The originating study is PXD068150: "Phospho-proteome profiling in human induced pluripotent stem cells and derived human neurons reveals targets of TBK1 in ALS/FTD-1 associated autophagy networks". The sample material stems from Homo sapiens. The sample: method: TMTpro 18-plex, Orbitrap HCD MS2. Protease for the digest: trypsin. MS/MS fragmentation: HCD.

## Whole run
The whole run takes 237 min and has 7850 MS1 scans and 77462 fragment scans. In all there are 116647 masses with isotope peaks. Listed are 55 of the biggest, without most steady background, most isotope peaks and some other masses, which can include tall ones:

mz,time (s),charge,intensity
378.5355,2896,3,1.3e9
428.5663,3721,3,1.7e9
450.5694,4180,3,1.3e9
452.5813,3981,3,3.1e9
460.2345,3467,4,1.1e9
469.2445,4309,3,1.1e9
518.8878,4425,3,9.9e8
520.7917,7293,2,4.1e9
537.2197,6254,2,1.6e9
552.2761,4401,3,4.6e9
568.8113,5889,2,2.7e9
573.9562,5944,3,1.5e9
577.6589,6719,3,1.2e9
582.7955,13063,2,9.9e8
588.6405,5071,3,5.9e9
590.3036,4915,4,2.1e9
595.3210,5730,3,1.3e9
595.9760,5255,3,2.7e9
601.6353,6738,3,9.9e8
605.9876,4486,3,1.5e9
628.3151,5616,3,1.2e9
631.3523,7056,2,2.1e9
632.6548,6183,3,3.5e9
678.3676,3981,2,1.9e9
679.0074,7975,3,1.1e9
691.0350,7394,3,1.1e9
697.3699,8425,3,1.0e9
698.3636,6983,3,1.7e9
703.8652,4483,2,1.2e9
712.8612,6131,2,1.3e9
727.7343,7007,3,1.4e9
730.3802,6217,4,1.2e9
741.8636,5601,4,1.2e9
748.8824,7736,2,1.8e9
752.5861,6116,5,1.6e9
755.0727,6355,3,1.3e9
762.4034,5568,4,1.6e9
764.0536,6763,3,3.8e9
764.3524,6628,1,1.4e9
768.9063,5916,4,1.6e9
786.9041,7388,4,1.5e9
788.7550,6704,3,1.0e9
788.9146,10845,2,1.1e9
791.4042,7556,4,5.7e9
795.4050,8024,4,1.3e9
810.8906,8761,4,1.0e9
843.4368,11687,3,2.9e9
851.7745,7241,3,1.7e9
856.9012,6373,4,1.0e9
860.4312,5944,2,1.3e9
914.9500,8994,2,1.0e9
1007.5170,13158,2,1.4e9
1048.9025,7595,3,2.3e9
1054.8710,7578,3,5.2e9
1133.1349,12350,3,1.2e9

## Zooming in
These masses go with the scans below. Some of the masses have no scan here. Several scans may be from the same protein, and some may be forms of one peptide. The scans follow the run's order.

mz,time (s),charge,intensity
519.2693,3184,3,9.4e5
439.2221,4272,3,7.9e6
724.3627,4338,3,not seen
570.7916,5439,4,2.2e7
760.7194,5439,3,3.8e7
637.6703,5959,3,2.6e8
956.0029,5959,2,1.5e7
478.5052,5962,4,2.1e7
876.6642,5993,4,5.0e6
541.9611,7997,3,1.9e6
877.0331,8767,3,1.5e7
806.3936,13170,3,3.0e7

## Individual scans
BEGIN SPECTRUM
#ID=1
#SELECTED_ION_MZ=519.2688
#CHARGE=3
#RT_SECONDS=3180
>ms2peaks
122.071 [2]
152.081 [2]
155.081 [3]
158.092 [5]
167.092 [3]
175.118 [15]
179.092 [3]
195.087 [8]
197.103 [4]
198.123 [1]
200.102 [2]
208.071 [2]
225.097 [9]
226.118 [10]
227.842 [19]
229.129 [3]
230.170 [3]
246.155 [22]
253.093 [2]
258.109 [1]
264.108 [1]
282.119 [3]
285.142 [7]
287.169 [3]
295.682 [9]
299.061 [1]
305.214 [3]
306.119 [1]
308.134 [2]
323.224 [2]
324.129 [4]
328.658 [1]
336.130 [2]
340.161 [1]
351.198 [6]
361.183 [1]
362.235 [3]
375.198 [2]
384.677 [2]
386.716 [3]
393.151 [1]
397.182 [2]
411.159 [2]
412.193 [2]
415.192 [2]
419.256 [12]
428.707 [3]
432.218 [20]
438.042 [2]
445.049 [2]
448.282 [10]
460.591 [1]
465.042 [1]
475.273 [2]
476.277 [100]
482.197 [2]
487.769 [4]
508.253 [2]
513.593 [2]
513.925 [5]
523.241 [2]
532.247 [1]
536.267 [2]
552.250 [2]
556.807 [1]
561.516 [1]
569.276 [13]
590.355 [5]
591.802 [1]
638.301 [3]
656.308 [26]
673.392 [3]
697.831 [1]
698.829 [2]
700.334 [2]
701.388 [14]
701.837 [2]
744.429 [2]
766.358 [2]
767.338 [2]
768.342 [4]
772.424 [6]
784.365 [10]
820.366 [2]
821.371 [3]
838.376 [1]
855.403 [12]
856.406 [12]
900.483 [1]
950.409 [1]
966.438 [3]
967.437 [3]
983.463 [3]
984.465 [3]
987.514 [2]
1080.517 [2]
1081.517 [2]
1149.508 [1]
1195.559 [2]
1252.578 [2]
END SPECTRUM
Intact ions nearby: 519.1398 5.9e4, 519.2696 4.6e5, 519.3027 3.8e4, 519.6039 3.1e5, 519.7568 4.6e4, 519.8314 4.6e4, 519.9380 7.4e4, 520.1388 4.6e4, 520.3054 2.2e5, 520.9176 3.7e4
Likeliest peptide: [+304.2071]-GGGPQAQSHGEAR, probability 99%
Protein: 7SK snRNA methylphosphate capping enzyme (MEPCE, Q7L2J0)
Assigned peaks:
- int GP, 155.081
- y1-NH3, 158.092
- int HG-CO, 167.092
- y1, 175.118
- int HG, 195.087
- int SH-CO, 197.103
- int PQ-CO, 198.123
- int QA, 200.102
- int SH, 225.097
- int PQ, 226.118
- y2-NH3, 229.129
- y2, 246.155
- int GEA, 258.109
- int SHG-H2O, 264.108
- int SHG, 282.119
- y5^2, 285.142
- cleaved tag, 305.214
- int HGE-H2O, 306.119
- int HGE, 324.129
- y6^2, 328.658
- int GGPQ, 340.161
- b1, 362.235
- y3, 375.198
- int SHGE, 411.159
- y4-NH3, 415.192
- b2, 419.256
- y4, 432.218
- a3, 448.282
- b3, 476.277
- precursor-NH3^3, 513.593
- y10-NH3^2, 532.247
- y5-NH3, 552.250
- y5, 569.276
- y6-H2O, 638.301
- y6, 656.308
- a5, 673.392
- b5, 701.388
- a6, 744.429
- y7-H2O, 766.358
- y7-NH3, 767.338
- b6, 772.424
- y7, 784.365
- y8-NH3, 838.376
- y8, 855.403
- y8+i, 856.406
- b7, 900.483
- y9-NH3, 966.438
- y9-NH3+i, 967.437
- y9, 983.463
- y9+i, 984.465
- b8, 987.514
- y10, 1080.517
- y10+i, 1081.517

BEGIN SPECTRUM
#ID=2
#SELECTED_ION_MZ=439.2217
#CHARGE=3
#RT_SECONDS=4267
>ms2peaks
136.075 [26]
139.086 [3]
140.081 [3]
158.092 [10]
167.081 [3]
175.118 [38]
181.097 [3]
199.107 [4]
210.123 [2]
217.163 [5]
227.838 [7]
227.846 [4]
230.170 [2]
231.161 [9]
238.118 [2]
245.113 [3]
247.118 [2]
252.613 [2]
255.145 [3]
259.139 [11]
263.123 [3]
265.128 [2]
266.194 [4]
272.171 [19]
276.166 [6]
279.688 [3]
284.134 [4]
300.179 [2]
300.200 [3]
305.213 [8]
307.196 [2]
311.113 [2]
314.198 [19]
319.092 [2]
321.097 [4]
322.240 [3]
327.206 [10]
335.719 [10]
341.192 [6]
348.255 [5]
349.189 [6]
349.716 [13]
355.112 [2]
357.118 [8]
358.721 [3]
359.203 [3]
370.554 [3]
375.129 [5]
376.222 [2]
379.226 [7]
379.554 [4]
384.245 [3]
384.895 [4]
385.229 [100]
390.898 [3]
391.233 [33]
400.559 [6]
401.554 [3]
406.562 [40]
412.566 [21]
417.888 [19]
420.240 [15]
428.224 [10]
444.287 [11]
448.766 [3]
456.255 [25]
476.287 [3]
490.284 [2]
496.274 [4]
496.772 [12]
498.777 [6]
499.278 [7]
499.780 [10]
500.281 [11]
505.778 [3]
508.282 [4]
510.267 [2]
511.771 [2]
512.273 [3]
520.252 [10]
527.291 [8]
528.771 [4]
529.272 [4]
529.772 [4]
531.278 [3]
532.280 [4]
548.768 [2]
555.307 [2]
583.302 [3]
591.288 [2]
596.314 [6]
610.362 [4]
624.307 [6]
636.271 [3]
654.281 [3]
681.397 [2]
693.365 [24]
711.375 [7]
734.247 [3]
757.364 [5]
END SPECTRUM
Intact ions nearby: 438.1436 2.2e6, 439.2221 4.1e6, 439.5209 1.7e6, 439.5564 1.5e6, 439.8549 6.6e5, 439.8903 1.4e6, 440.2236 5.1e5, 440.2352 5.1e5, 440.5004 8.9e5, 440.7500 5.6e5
Likeliest peptide: [+304.2071]-RPS[+79.9663]APM[+15.9949]TR, probability 99%
Protein: Tubulin polyglutamylase complex subunit 1 (TPGS1, Q6ZTW0)
Assigned peaks:
- y1-NH3, 158.092
- y1, 175.118
- b1^2, 231.161
- y2-NH3, 259.139
- y2, 276.166
- b2^2, 279.688
- cleaved tag, 305.213
- b3-H3PO4^2, 314.198
- b4-H3PO4^2, 349.716
- y3-CH4SO, 359.203
- precursor-H3PO4^3, 406.562
- precursor-CH4SO^3, 417.888
- y4-CH4SO, 456.255
- y4, 520.252
- y5-CH4SO, 527.291
- y5, 591.288
- y7-H3PO4, 757.364

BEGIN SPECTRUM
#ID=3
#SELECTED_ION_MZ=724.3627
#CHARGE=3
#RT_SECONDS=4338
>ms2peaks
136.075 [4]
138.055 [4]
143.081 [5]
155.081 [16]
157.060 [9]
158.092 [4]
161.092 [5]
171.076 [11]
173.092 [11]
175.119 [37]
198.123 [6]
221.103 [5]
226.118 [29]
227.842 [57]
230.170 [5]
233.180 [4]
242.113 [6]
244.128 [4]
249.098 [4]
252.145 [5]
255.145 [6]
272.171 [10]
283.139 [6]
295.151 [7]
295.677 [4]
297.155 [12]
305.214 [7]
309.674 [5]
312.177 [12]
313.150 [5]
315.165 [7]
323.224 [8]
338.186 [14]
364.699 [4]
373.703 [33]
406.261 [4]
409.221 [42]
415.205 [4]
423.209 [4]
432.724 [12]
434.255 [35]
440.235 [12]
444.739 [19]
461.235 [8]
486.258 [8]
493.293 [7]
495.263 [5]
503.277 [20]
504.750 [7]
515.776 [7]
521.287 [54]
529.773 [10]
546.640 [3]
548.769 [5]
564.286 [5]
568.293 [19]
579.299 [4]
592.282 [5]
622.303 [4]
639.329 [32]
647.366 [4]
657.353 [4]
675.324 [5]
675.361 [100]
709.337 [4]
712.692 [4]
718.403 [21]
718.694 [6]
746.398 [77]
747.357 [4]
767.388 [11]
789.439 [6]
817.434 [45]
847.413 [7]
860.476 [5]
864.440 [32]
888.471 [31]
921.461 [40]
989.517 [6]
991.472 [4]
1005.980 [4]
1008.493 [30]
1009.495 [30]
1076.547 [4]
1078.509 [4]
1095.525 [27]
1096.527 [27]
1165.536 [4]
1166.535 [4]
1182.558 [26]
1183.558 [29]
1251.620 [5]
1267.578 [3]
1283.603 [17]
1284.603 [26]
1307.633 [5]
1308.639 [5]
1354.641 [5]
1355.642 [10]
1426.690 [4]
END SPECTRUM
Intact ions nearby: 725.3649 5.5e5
Likeliest peptide: [+304.2071]-ESPGAAATSSSGPQAQQHR, probability 99%
Protein: 7SK snRNA methylphosphate capping enzyme (MEPCE, Q7L2J0)
Assigned peaks:
- int AA, 143.081
- int PG, 155.081
- y1-NH3, 158.092
- int AT, 173.092
- y1, 175.119
- int PQ-CO, 198.123
- int PQ, 226.118
- int SPG, 242.113
- int AAT, 244.128
- int GPQ, 283.139
- y2-NH3, 295.151
- int PQA, 297.155
- cleaved tag, 305.214
- y2, 312.177
- int SPGA, 313.150
- int AAAT, 315.165
- a1, 406.261
- y3-NH3, 423.209
- y7^2, 432.724
- b1, 434.255
- y3, 440.235
- y8^2, 461.235
- a2, 493.293
- b2-H2O, 503.277
- y9^2, 504.750
- b2, 521.287
- y4, 568.293
- y5-NH3, 622.303
- y5, 639.329
- a4, 647.366
- b4-H2O, 657.353
- b4, 675.361
- a5, 718.403
- b5, 746.398
- y6, 767.388
- a6, 789.439
- b6, 817.434
- y7-NH3, 847.413
- a7, 860.476
- y7, 864.440
- b7, 888.471
- y8, 921.461
- b8, 989.517
- y9-NH3, 991.472
- y9, 1008.493
- y9+i, 1009.495
- b9, 1076.547
- y10, 1095.525
- y10+i, 1096.527
- y11-NH3, 1165.536
- y11-NH3+i, 1166.535
- y11, 1182.558
- y11+i, 1183.558
- y12, 1283.603
- y12+i, 1284.603
- b12, 1307.633
- b12+i, 1308.639
- y13, 1354.641

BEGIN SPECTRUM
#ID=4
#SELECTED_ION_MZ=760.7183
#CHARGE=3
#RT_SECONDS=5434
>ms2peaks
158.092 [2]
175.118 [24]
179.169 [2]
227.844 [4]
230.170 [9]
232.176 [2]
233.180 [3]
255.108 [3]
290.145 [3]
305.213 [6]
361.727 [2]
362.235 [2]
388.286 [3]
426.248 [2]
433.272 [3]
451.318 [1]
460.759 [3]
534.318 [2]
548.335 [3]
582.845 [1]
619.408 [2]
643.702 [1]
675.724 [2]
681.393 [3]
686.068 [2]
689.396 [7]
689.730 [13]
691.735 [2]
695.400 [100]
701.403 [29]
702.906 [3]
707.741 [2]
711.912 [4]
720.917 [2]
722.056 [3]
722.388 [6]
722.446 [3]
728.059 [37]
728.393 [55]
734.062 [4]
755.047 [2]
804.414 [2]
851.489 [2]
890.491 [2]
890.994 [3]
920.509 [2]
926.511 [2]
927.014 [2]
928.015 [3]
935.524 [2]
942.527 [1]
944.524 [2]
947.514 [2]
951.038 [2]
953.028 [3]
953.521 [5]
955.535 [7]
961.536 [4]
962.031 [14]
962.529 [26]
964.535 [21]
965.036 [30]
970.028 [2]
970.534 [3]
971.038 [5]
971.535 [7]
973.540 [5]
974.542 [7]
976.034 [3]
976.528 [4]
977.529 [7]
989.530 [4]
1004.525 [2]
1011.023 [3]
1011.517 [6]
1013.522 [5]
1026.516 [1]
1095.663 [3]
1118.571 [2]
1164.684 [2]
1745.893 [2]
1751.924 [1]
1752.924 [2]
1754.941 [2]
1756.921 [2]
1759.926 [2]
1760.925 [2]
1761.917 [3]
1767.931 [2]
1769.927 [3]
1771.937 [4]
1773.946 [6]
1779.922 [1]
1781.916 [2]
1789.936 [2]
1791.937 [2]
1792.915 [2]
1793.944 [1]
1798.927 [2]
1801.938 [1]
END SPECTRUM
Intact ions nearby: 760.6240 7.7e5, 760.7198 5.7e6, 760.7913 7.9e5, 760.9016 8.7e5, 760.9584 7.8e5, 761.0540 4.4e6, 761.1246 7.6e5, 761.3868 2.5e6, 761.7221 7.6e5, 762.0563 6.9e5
Likeliest peptide: [+304.2071]-GATK[+304.2071]ES[+79.9663]S[+79.9663]EK[+304.2071]DR, probability 99%
Protein: RNA-binding protein with serine-rich domain 1 (RNPS1, Q15287)
Assigned peaks:
- y1-NH3, 158.092
- y1, 175.118
- y2, 290.145
- cleaved tag, 305.213
- y3^2, 361.727
- b1, 362.235
- y4^2, 426.248
- b2, 433.272
- y5-H3PO4^2, 460.759
- b3, 534.318
- b5^2, 548.335
- b6-H3PO4^2, 582.845
- y3, 722.446
- precursor-H3PO4^3, 728.059
- precursor-H3PO4^3+i, 728.393
- precursor-NH3^3, 755.047
- y4, 851.489
- y5-H3PO4, 920.509
- b10-H3PO4^2, 1004.525
- b5, 1095.663
- b6-H3PO4, 1164.684

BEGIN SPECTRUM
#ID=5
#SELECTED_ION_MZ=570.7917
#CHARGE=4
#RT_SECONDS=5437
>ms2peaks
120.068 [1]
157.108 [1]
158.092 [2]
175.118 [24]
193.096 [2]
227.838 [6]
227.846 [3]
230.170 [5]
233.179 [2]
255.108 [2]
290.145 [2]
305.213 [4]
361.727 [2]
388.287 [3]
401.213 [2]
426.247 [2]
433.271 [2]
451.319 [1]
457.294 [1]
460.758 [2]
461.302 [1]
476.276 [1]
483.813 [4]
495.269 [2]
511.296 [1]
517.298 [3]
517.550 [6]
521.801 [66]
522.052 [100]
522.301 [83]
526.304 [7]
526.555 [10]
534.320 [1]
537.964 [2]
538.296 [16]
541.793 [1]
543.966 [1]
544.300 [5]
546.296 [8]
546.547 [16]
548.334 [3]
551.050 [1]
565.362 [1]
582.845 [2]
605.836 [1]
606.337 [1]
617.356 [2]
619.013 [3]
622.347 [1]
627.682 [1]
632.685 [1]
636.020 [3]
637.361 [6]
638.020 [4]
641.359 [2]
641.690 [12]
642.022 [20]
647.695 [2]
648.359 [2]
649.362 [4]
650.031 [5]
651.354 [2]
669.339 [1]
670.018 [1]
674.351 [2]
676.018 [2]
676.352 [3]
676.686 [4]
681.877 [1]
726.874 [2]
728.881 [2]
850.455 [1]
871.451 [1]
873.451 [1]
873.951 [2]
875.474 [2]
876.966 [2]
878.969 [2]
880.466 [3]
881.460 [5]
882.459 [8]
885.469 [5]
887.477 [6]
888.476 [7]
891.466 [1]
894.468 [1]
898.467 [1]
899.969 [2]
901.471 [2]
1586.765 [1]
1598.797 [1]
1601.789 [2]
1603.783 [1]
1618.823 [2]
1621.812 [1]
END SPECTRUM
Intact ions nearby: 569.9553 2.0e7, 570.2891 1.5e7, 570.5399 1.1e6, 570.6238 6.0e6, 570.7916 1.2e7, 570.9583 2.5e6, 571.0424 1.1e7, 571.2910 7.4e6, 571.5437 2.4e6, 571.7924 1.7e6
The same neutral mass as scan 4, at another charge and at about the same time. The peaks in common include scan 4's b2, b3, b5^2, y1, y2, y3^2 and y4^2.
Likeliest peptide: [+304.2071]-GATK[+304.2071]ES[+79.9663]S[+79.9663]EK[+304.2071]DR, probability 90%
Protein: RNA-binding protein with serine-rich domain 1 (RNPS1, Q15287)
Assigned peaks:
- y1-H2O, 157.108
- y1-NH3, 158.092
- y1, 175.118
- y2, 290.145
- cleaved tag, 305.213
- y3^2, 361.727
- y4^2, 426.247
- b2, 433.271
- y5-H3PO4^2, 460.758
- b4^2, 483.813
- b3, 534.320
- precursor-H3PO4^4, 546.296
- precursor-H3PO4^4+i, 546.547
- b5^2, 548.334
- b6-H3PO4^2, 582.845

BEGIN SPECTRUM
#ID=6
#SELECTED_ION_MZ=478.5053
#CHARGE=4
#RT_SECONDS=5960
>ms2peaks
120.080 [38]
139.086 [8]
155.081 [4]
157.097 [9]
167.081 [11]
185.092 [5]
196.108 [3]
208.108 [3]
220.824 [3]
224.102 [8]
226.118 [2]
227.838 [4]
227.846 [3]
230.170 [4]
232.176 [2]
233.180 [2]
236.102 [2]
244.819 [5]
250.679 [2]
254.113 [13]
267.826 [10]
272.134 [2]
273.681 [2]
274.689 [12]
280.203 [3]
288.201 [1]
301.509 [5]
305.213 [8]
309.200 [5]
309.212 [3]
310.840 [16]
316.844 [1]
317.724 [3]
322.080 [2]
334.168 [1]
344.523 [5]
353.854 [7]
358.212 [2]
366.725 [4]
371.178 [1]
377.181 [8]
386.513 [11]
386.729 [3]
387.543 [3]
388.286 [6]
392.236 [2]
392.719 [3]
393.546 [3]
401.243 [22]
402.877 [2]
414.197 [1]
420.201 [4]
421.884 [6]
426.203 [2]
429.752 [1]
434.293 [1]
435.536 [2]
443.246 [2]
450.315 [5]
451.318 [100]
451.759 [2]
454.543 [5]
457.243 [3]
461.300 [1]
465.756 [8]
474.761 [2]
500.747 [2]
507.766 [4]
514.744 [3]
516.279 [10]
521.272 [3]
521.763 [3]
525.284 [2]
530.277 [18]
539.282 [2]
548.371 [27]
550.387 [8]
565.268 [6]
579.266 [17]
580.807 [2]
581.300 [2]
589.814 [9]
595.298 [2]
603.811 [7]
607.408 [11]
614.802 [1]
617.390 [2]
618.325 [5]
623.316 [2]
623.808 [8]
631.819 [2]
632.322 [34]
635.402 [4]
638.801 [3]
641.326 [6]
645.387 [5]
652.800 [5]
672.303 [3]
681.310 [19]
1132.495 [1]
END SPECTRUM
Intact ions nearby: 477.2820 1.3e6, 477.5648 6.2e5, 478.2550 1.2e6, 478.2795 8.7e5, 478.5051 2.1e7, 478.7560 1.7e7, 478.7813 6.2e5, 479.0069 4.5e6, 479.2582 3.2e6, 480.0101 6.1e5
Likeliest peptide: [+304.2071]-RRDS[+79.9663]EEFGVK[+304.2071], probability 99%
Protein: Tight junction protein ZO-3 (TJP3, O95049)
Assigned peaks:
- immonium F, 120.080
- int GV, 157.097
- b3^3, 244.819
- int RD, 272.134
- cleaved tag, 305.213
- b2^2, 309.212
- b3-NH3^2, 358.212
- b3^2, 366.725
- b6^3, 386.513
- y1-NH3, 434.293
- b7^3, 435.536
- y1, 451.318
- b8^3, 454.543
- b5-H3PO4^2, 465.756
- b5^2, 514.744
- b6-H3PO4^2, 530.277
- y2, 550.387
- b6^2, 579.266
- b7-H3PO4^2, 603.811
- y3, 607.408
- b8-H3PO4^2, 632.322
- b7^2, 652.800
- b8-H2O^2, 672.303
- b8^2, 681.310

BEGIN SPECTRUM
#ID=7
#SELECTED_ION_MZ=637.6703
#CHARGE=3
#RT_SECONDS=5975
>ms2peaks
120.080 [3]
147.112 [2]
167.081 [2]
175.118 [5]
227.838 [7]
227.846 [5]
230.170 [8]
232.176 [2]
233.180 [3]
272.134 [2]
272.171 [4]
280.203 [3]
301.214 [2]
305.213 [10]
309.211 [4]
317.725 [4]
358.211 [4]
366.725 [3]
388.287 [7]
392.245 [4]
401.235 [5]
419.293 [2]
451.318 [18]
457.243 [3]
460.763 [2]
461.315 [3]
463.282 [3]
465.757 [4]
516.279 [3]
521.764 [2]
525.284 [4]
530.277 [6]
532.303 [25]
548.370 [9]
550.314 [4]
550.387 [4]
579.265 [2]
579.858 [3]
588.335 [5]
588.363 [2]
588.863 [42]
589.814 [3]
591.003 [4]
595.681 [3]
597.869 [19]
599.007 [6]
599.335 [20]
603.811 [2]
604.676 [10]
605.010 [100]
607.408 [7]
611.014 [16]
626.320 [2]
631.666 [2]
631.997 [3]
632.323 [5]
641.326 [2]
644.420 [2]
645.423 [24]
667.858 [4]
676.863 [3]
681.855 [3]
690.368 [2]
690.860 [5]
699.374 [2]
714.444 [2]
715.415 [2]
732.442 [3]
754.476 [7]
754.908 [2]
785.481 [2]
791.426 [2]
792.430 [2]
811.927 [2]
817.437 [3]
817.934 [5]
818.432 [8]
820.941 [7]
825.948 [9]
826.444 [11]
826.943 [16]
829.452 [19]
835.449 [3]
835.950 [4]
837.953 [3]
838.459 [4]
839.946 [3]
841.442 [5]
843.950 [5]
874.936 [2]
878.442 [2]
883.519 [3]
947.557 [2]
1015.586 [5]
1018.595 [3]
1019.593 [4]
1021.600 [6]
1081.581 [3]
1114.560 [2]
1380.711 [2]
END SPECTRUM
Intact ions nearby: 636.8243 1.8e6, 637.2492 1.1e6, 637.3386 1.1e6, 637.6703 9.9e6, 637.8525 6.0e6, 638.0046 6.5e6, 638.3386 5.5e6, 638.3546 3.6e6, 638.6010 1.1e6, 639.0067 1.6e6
Same neutral mass as scan 6, in a different charge state and at about the same time. Recurring here: scan 6's b2^2, b3^2, b6^2, y1, y2 and y3.
Likeliest peptide: [+304.2071]-RRDS[+79.9663]EEFGVK[+304.2071], probability 99%
Protein: Tight junction protein ZO-3 (TJP3, O95049)
Assigned peaks:
- immonium F, 120.080
- cleaved tag, 305.213
- b2^2, 309.211
- b3-NH3^2, 358.211
- b3^2, 366.725
- b4-H3PO4^2, 401.235
- y1, 451.318
- b1, 461.315
- b5-H3PO4^2, 465.757
- b6-H3PO4^2, 530.277
- y2, 550.387
- b6^2, 579.265
- b7-H3PO4^2, 603.811
- precursor-H3PO4^3, 605.010
- y3, 607.408
- precursor-H2O^3, 631.666
- precursor-NH3^3, 631.997
- b8-H3PO4^2, 632.323
- y9-H3PO4^2, 676.863
- b9-H3PO4^2, 681.855
- b3-NH3, 715.415
- b3, 732.442
- y4, 754.476
- y5, 883.519
- y7-H3PO4, 1081.581

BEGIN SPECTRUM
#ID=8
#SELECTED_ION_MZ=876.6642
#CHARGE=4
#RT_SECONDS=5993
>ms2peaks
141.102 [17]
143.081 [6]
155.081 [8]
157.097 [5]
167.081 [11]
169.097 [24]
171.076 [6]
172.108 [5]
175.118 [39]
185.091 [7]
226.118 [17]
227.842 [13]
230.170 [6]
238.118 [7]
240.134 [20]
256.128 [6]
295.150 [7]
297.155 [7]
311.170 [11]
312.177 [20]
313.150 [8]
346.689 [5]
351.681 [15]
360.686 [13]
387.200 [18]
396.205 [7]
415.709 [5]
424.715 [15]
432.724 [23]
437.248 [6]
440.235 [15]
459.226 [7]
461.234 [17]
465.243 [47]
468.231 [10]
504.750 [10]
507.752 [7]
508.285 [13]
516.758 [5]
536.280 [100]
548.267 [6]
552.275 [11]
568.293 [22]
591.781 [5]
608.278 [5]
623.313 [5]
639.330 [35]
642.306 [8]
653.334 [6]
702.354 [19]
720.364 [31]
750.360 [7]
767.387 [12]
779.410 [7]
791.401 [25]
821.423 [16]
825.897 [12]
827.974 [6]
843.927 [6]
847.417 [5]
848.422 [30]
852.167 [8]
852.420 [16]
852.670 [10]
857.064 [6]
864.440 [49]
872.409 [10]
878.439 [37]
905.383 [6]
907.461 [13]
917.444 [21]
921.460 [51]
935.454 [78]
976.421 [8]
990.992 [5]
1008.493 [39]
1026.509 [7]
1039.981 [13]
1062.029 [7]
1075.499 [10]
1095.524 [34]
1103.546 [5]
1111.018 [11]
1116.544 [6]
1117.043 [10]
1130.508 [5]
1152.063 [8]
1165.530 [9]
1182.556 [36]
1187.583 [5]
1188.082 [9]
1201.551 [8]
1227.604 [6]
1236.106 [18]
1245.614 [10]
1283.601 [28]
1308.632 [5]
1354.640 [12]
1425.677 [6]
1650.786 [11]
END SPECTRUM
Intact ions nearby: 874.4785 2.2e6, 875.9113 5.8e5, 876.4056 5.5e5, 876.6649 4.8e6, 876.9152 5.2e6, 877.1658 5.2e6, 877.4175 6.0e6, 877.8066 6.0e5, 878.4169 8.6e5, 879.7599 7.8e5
Relative to scan 3, the neutral mass is about 1332.56 Da heavier. Recurring here: that scan's y8, y8^2, y9, y9^2, y10, y11, y12 and y13.
Likeliest peptide: [+304.2071]-C[+57.0215]APSAGSPAAAVGRES[+79.9663]PGAAATSSSGPQAQQHR, probability 99%
Protein: 7SK snRNA methylphosphate capping enzyme (MEPCE, Q7L2J0)
Assigned peaks:
- int AP-CO, 141.102
- int AA, 143.081
- int PG, 155.081
- int VG, 157.097
- int PS-H2O, 167.081
- int AP, 169.097
- y1, 175.118
- int PS, 185.091
- int PQ, 226.118
- int APS-H2O, 238.118
- int PAA, 240.134
- int APS, 256.128
- y2-NH3, 295.150
- int PQA, 297.155
- int PAAA, 311.170
- y2, 312.177
- int PSAG, 313.150
- y7^2, 432.724
- a1, 437.248
- y3, 440.235
- y8^2, 461.234
- b1, 465.243
- y9^2, 504.750
- a2, 508.285
- b2, 536.280
- y10^2, 548.267
- y4, 568.293
- y11^2, 591.781
- y5, 639.330
- y12^2, 642.306
- b4-H2O, 702.354
- b4, 720.364
- y6-NH3, 750.360
- y6, 767.387
- b14^2, 779.410
- b5, 791.401
- y17^2, 825.897
- b15^2, 843.927
- y7-NH3, 847.417
- b6, 848.422
- precursor-H3PO4^4, 852.167
- precursor-H3PO4^4+i, 852.420
- precursor-H3PO4^4+2i, 852.670
- y26^3, 857.064
- y7, 864.440
- precursor-NH3^4, 872.409
- b16-H3PO4^2, 878.439
- a7, 907.461
- b7-H2O, 917.444
- y8, 921.460
- b7, 935.454
- b19-H3PO4^2, 990.992
- y9, 1008.493
- b20-H3PO4^2, 1026.509
- b19^2, 1039.981
- b21-H3PO4^2, 1062.029
- b20^2, 1075.499
- y10, 1095.524
- b9, 1103.546
- b21^2, 1111.018
- y23-H3PO4^2, 1116.544
- y23-H3PO4^2+i, 1117.043
- y24-H3PO4^2, 1152.063
- y23^2, 1165.530
- y11, 1182.556
- y25-H3PO4^2, 1187.583
- y25-H3PO4^2+i, 1188.082
- b11-H2O, 1227.604
- y26-H3PO4^2, 1236.106
- b11, 1245.614
- y12, 1283.601
- y13, 1354.640
- y14, 1425.677
- y17, 1650.786

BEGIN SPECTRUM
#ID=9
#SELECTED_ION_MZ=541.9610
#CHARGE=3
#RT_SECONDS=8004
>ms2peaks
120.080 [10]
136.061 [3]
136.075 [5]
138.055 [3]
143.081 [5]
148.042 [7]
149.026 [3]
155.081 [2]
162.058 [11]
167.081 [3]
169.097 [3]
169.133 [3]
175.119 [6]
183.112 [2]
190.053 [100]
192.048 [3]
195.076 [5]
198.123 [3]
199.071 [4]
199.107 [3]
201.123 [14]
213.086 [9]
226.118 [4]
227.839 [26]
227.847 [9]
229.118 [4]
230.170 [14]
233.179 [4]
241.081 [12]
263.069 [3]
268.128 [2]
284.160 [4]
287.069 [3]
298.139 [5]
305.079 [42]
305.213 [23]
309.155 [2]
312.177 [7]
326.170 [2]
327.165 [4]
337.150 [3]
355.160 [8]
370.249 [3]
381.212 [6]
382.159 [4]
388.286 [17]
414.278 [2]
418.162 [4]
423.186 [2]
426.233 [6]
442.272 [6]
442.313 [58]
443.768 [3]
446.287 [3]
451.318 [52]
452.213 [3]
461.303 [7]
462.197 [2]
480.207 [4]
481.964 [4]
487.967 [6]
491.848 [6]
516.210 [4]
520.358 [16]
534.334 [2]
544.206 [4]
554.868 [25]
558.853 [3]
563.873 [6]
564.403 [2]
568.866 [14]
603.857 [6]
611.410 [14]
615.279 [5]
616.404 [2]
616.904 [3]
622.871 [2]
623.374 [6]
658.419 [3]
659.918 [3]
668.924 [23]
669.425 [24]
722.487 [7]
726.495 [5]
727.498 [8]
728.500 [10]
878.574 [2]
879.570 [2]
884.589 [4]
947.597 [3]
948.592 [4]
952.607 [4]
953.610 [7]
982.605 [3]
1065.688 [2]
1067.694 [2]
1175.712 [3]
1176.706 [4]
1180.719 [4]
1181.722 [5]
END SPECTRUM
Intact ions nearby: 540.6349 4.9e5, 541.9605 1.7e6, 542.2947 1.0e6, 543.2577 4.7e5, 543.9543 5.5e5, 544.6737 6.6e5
Likeliest peptide: [+42.0106]-M[+15.9949]DLS[+79.9663]GVK[+304.2071]K[+304.2071], probability 99%
Protein: RNA-binding protein with serine-rich domain 1 (RNPS1, Q15287)
Assigned peaks:
- a1, 162.058
- b1, 190.053
- int DL-CO, 201.123
- int DL, 229.118
- b2-CH4SO, 241.081
- b2-H2O, 287.069
- b2, 305.079
- cleaved tag, 305.213
- b3, 418.162
- y2^2, 442.313
- y1, 451.318
- y3^2, 491.848
- y4^2, 520.358
- b5-H3PO4, 544.206
- y5-H3PO4^2, 554.868
- y5^2, 603.857
- y6-H3PO4^2, 611.410
- y7-H3PO4^2, 668.924
- y7-H3PO4^2+i, 669.425

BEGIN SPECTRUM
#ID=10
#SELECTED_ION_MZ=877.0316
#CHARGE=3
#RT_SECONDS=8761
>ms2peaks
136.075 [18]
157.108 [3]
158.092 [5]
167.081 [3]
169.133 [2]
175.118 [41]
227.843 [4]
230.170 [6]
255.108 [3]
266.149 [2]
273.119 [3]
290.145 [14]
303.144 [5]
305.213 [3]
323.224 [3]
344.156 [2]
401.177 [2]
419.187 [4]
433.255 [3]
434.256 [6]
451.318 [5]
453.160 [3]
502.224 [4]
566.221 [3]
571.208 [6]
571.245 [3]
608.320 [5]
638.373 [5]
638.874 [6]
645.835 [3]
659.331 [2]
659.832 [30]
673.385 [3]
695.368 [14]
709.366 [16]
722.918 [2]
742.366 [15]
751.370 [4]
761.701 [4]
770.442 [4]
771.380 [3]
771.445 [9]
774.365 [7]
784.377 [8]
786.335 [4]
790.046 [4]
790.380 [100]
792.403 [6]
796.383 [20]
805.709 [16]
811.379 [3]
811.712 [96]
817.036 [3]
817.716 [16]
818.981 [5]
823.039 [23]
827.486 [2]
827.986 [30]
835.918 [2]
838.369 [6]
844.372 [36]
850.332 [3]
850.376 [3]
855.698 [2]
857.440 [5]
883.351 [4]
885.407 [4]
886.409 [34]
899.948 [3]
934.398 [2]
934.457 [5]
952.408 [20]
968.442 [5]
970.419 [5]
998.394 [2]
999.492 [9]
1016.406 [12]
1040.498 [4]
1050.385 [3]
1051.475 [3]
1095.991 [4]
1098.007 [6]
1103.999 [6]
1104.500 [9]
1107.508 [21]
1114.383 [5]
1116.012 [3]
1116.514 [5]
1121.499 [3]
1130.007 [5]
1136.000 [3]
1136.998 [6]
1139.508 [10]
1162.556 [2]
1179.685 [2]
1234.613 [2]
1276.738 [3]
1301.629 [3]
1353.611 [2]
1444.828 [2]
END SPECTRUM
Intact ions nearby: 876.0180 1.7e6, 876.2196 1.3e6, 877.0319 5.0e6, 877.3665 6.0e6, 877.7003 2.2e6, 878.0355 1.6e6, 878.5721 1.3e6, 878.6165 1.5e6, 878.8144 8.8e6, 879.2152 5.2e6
Likeliest peptide: [+304.2071]-ESSYDIYRVPS[+79.9663]SQS[+79.9663]M[+15.9949]EDR, probability 90%; else [+304.2071]-ESSYDIYRVPS[+79.9663]S[+79.9663]QSM[+15.9949]EDR, probability 5%
Same sequence; the site is what is uncertain.
Protein: Tight junction protein ZO-3 (TJP3, O95049)
Assigned peaks, taking the likeliest candidate:
- immonium Y, 136.075
- y1-H2O, 157.108
- y1-NH3, 158.092
- y1, 175.118
- y2-NH3, 273.119
- y2, 290.145
- cleaved tag, 305.213
- y3-H2O, 401.177
- y3, 419.187
- int IYR, 433.255
- b1, 434.256
- int SSYD, 453.160
- y4-CH4SO, 502.224
- y4, 566.221
- b3, 608.320
- b8^2, 659.832
- b9^2, 709.366
- b4, 771.380
- b11-H3PO4^2, 792.403
- b12-H3PO4^2, 835.918
- precursor-H3PO4^3, 844.372
- y7-H3PO4, 850.332
- precursor-CH4SO^3, 855.698
- b5, 886.409
- b13-H3PO4^2, 899.948
- b6, 999.492
- y9-H3PO4, 1114.383
- b7, 1162.556
- b8-NH3, 1301.629

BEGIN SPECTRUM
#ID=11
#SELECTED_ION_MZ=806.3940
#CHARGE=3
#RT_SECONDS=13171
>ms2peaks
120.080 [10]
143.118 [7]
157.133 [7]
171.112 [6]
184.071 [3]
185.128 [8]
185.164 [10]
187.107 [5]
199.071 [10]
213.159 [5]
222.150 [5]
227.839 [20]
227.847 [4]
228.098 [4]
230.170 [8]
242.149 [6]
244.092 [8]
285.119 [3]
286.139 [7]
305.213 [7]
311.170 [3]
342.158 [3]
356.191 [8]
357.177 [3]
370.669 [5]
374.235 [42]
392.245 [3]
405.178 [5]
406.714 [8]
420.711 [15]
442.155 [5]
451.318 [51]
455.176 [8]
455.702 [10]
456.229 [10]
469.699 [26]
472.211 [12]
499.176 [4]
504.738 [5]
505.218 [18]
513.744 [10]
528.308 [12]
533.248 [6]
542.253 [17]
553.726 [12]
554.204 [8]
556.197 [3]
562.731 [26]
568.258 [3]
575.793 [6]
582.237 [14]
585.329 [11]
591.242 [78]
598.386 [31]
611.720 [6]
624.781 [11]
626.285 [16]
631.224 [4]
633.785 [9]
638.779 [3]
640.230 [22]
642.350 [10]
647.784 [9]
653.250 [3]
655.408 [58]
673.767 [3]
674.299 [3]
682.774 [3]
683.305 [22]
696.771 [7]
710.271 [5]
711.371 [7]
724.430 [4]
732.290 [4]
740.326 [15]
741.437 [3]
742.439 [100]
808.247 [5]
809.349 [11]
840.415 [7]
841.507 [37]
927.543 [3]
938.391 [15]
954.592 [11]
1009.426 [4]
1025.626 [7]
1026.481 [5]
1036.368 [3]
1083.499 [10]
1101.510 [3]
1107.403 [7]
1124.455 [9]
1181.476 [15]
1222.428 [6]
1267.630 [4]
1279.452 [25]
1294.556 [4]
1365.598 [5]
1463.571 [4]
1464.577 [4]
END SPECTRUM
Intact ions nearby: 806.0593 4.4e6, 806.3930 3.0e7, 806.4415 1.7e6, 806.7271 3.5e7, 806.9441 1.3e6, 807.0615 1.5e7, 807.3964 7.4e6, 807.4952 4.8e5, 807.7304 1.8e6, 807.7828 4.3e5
Likeliest peptide: [+304.2071]-S[+79.9663]PGGGS[+79.9663]EAN[+0.9840]GLALVSGFK[+304.2071], probability 90%
Protein: Tight junction protein ZO-3 (TJP3, O95049)
Assigned peaks:
- immonium F, 120.080
- int GL-CO, 143.118
- int LA-CO, 157.133
- int GL, 171.112
- int LA, 185.128
- int LV-CO, 185.164
- int VS, 187.107
- int LV, 213.159
- int GLA, 242.149
- int AN[+0.9840]G, 244.092
- int N[+0.9840]GL, 286.139
- cleaved tag, 305.213
- int AN[+0.9840]GL, 357.177
- y1, 451.318
- b1, 472.211
- b3-H3PO4, 528.308
- b4-H3PO4, 585.329
- y2, 598.386
- b3, 626.285
- b5-H3PO4, 642.350
- y3, 655.408
- b4, 683.305
- y4-H2O, 724.430
- b5, 740.326
- y4, 742.439
- b6-H3PO4, 809.349
- y5, 841.507
- b7-H3PO4, 938.391
- y6, 954.592
- b8-H3PO4, 1009.426
- y7, 1025.626
- b7, 1036.368
- b8, 1107.403
- b9-H3PO4, 1124.455
- b10-H3PO4, 1181.476
- b9, 1222.428
- b10, 1279.452
- b11-H3PO4, 1294.556
- b12-H3PO4, 1365.598
- b12, 1463.571
- b12+i, 1464.577

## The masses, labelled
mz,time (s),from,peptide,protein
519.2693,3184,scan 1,[+304.2071]-GGGPQAQSHGEAR,MEPCE
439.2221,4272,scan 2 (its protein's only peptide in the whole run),[+304.2071]-RPS[+79.9663]APM[+15.9949]TR,TPGS1 (rests on one peptide)
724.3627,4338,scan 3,[+304.2071]-ESPGAAATSSSGPQAQQHR,MEPCE
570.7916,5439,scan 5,[+304.2071]-GATK[+304.2071]ES[+79.9663]S[+79.9663]EK[+304.2071]DR,RNPS1
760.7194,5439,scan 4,[+304.2071]-GATK[+304.2071]ES[+79.9663]S[+79.9663]EK[+304.2071]DR,RNPS1
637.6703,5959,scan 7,[+304.2071]-RRDS[+79.9663]EEFGVK[+304.2071],TJP3
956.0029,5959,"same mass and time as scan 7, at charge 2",[+304.2071]-RRDS[+79.9663]EEFGVK[+304.2071],TJP3
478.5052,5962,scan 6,[+304.2071]-RRDS[+79.9663]EEFGVK[+304.2071],TJP3
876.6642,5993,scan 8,[+304.2071]-C[+57.0215]APSAGSPAAAVGRES[+79.9663]PGAAATSSSGPQAQQHR,MEPCE
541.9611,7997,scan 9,[+42.0106]-M[+15.9949]DLS[+79.9663]GVK[+304.2071]K[+304.2071],RNPS1
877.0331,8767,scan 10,[+304.2071]-ESSYDIYRVPS[+79.9663]SQS[+79.9663]M[+15.9949]EDR (site uncertain),TJP3
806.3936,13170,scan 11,[+304.2071]-S[+79.9663]PGGGS[+79.9663]EAN[+0.9840]GLALVSGFK[+304.2071],TJP3

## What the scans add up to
- Scans 1, 3 and 8: 3 peptides of 7SK snRNA methylphosphate capping enzyme (MEPCE, Q7L2J0). These scans cover residues 54-99 of its 689 residues.
- Scans 4, 5 and 9: 2 peptides of RNA-binding protein with serine-rich domain 1 (RNPS1, Q15287). These scans cover residues 1-8 and 47-57 of its 305 residues.
- Scans 6, 7, 10 and 11: 3 peptides of Tight junction protein ZO-3 (TJP3, O95049). These scans cover residues 164-181, 200-209 and 358-375 of its 919 residues.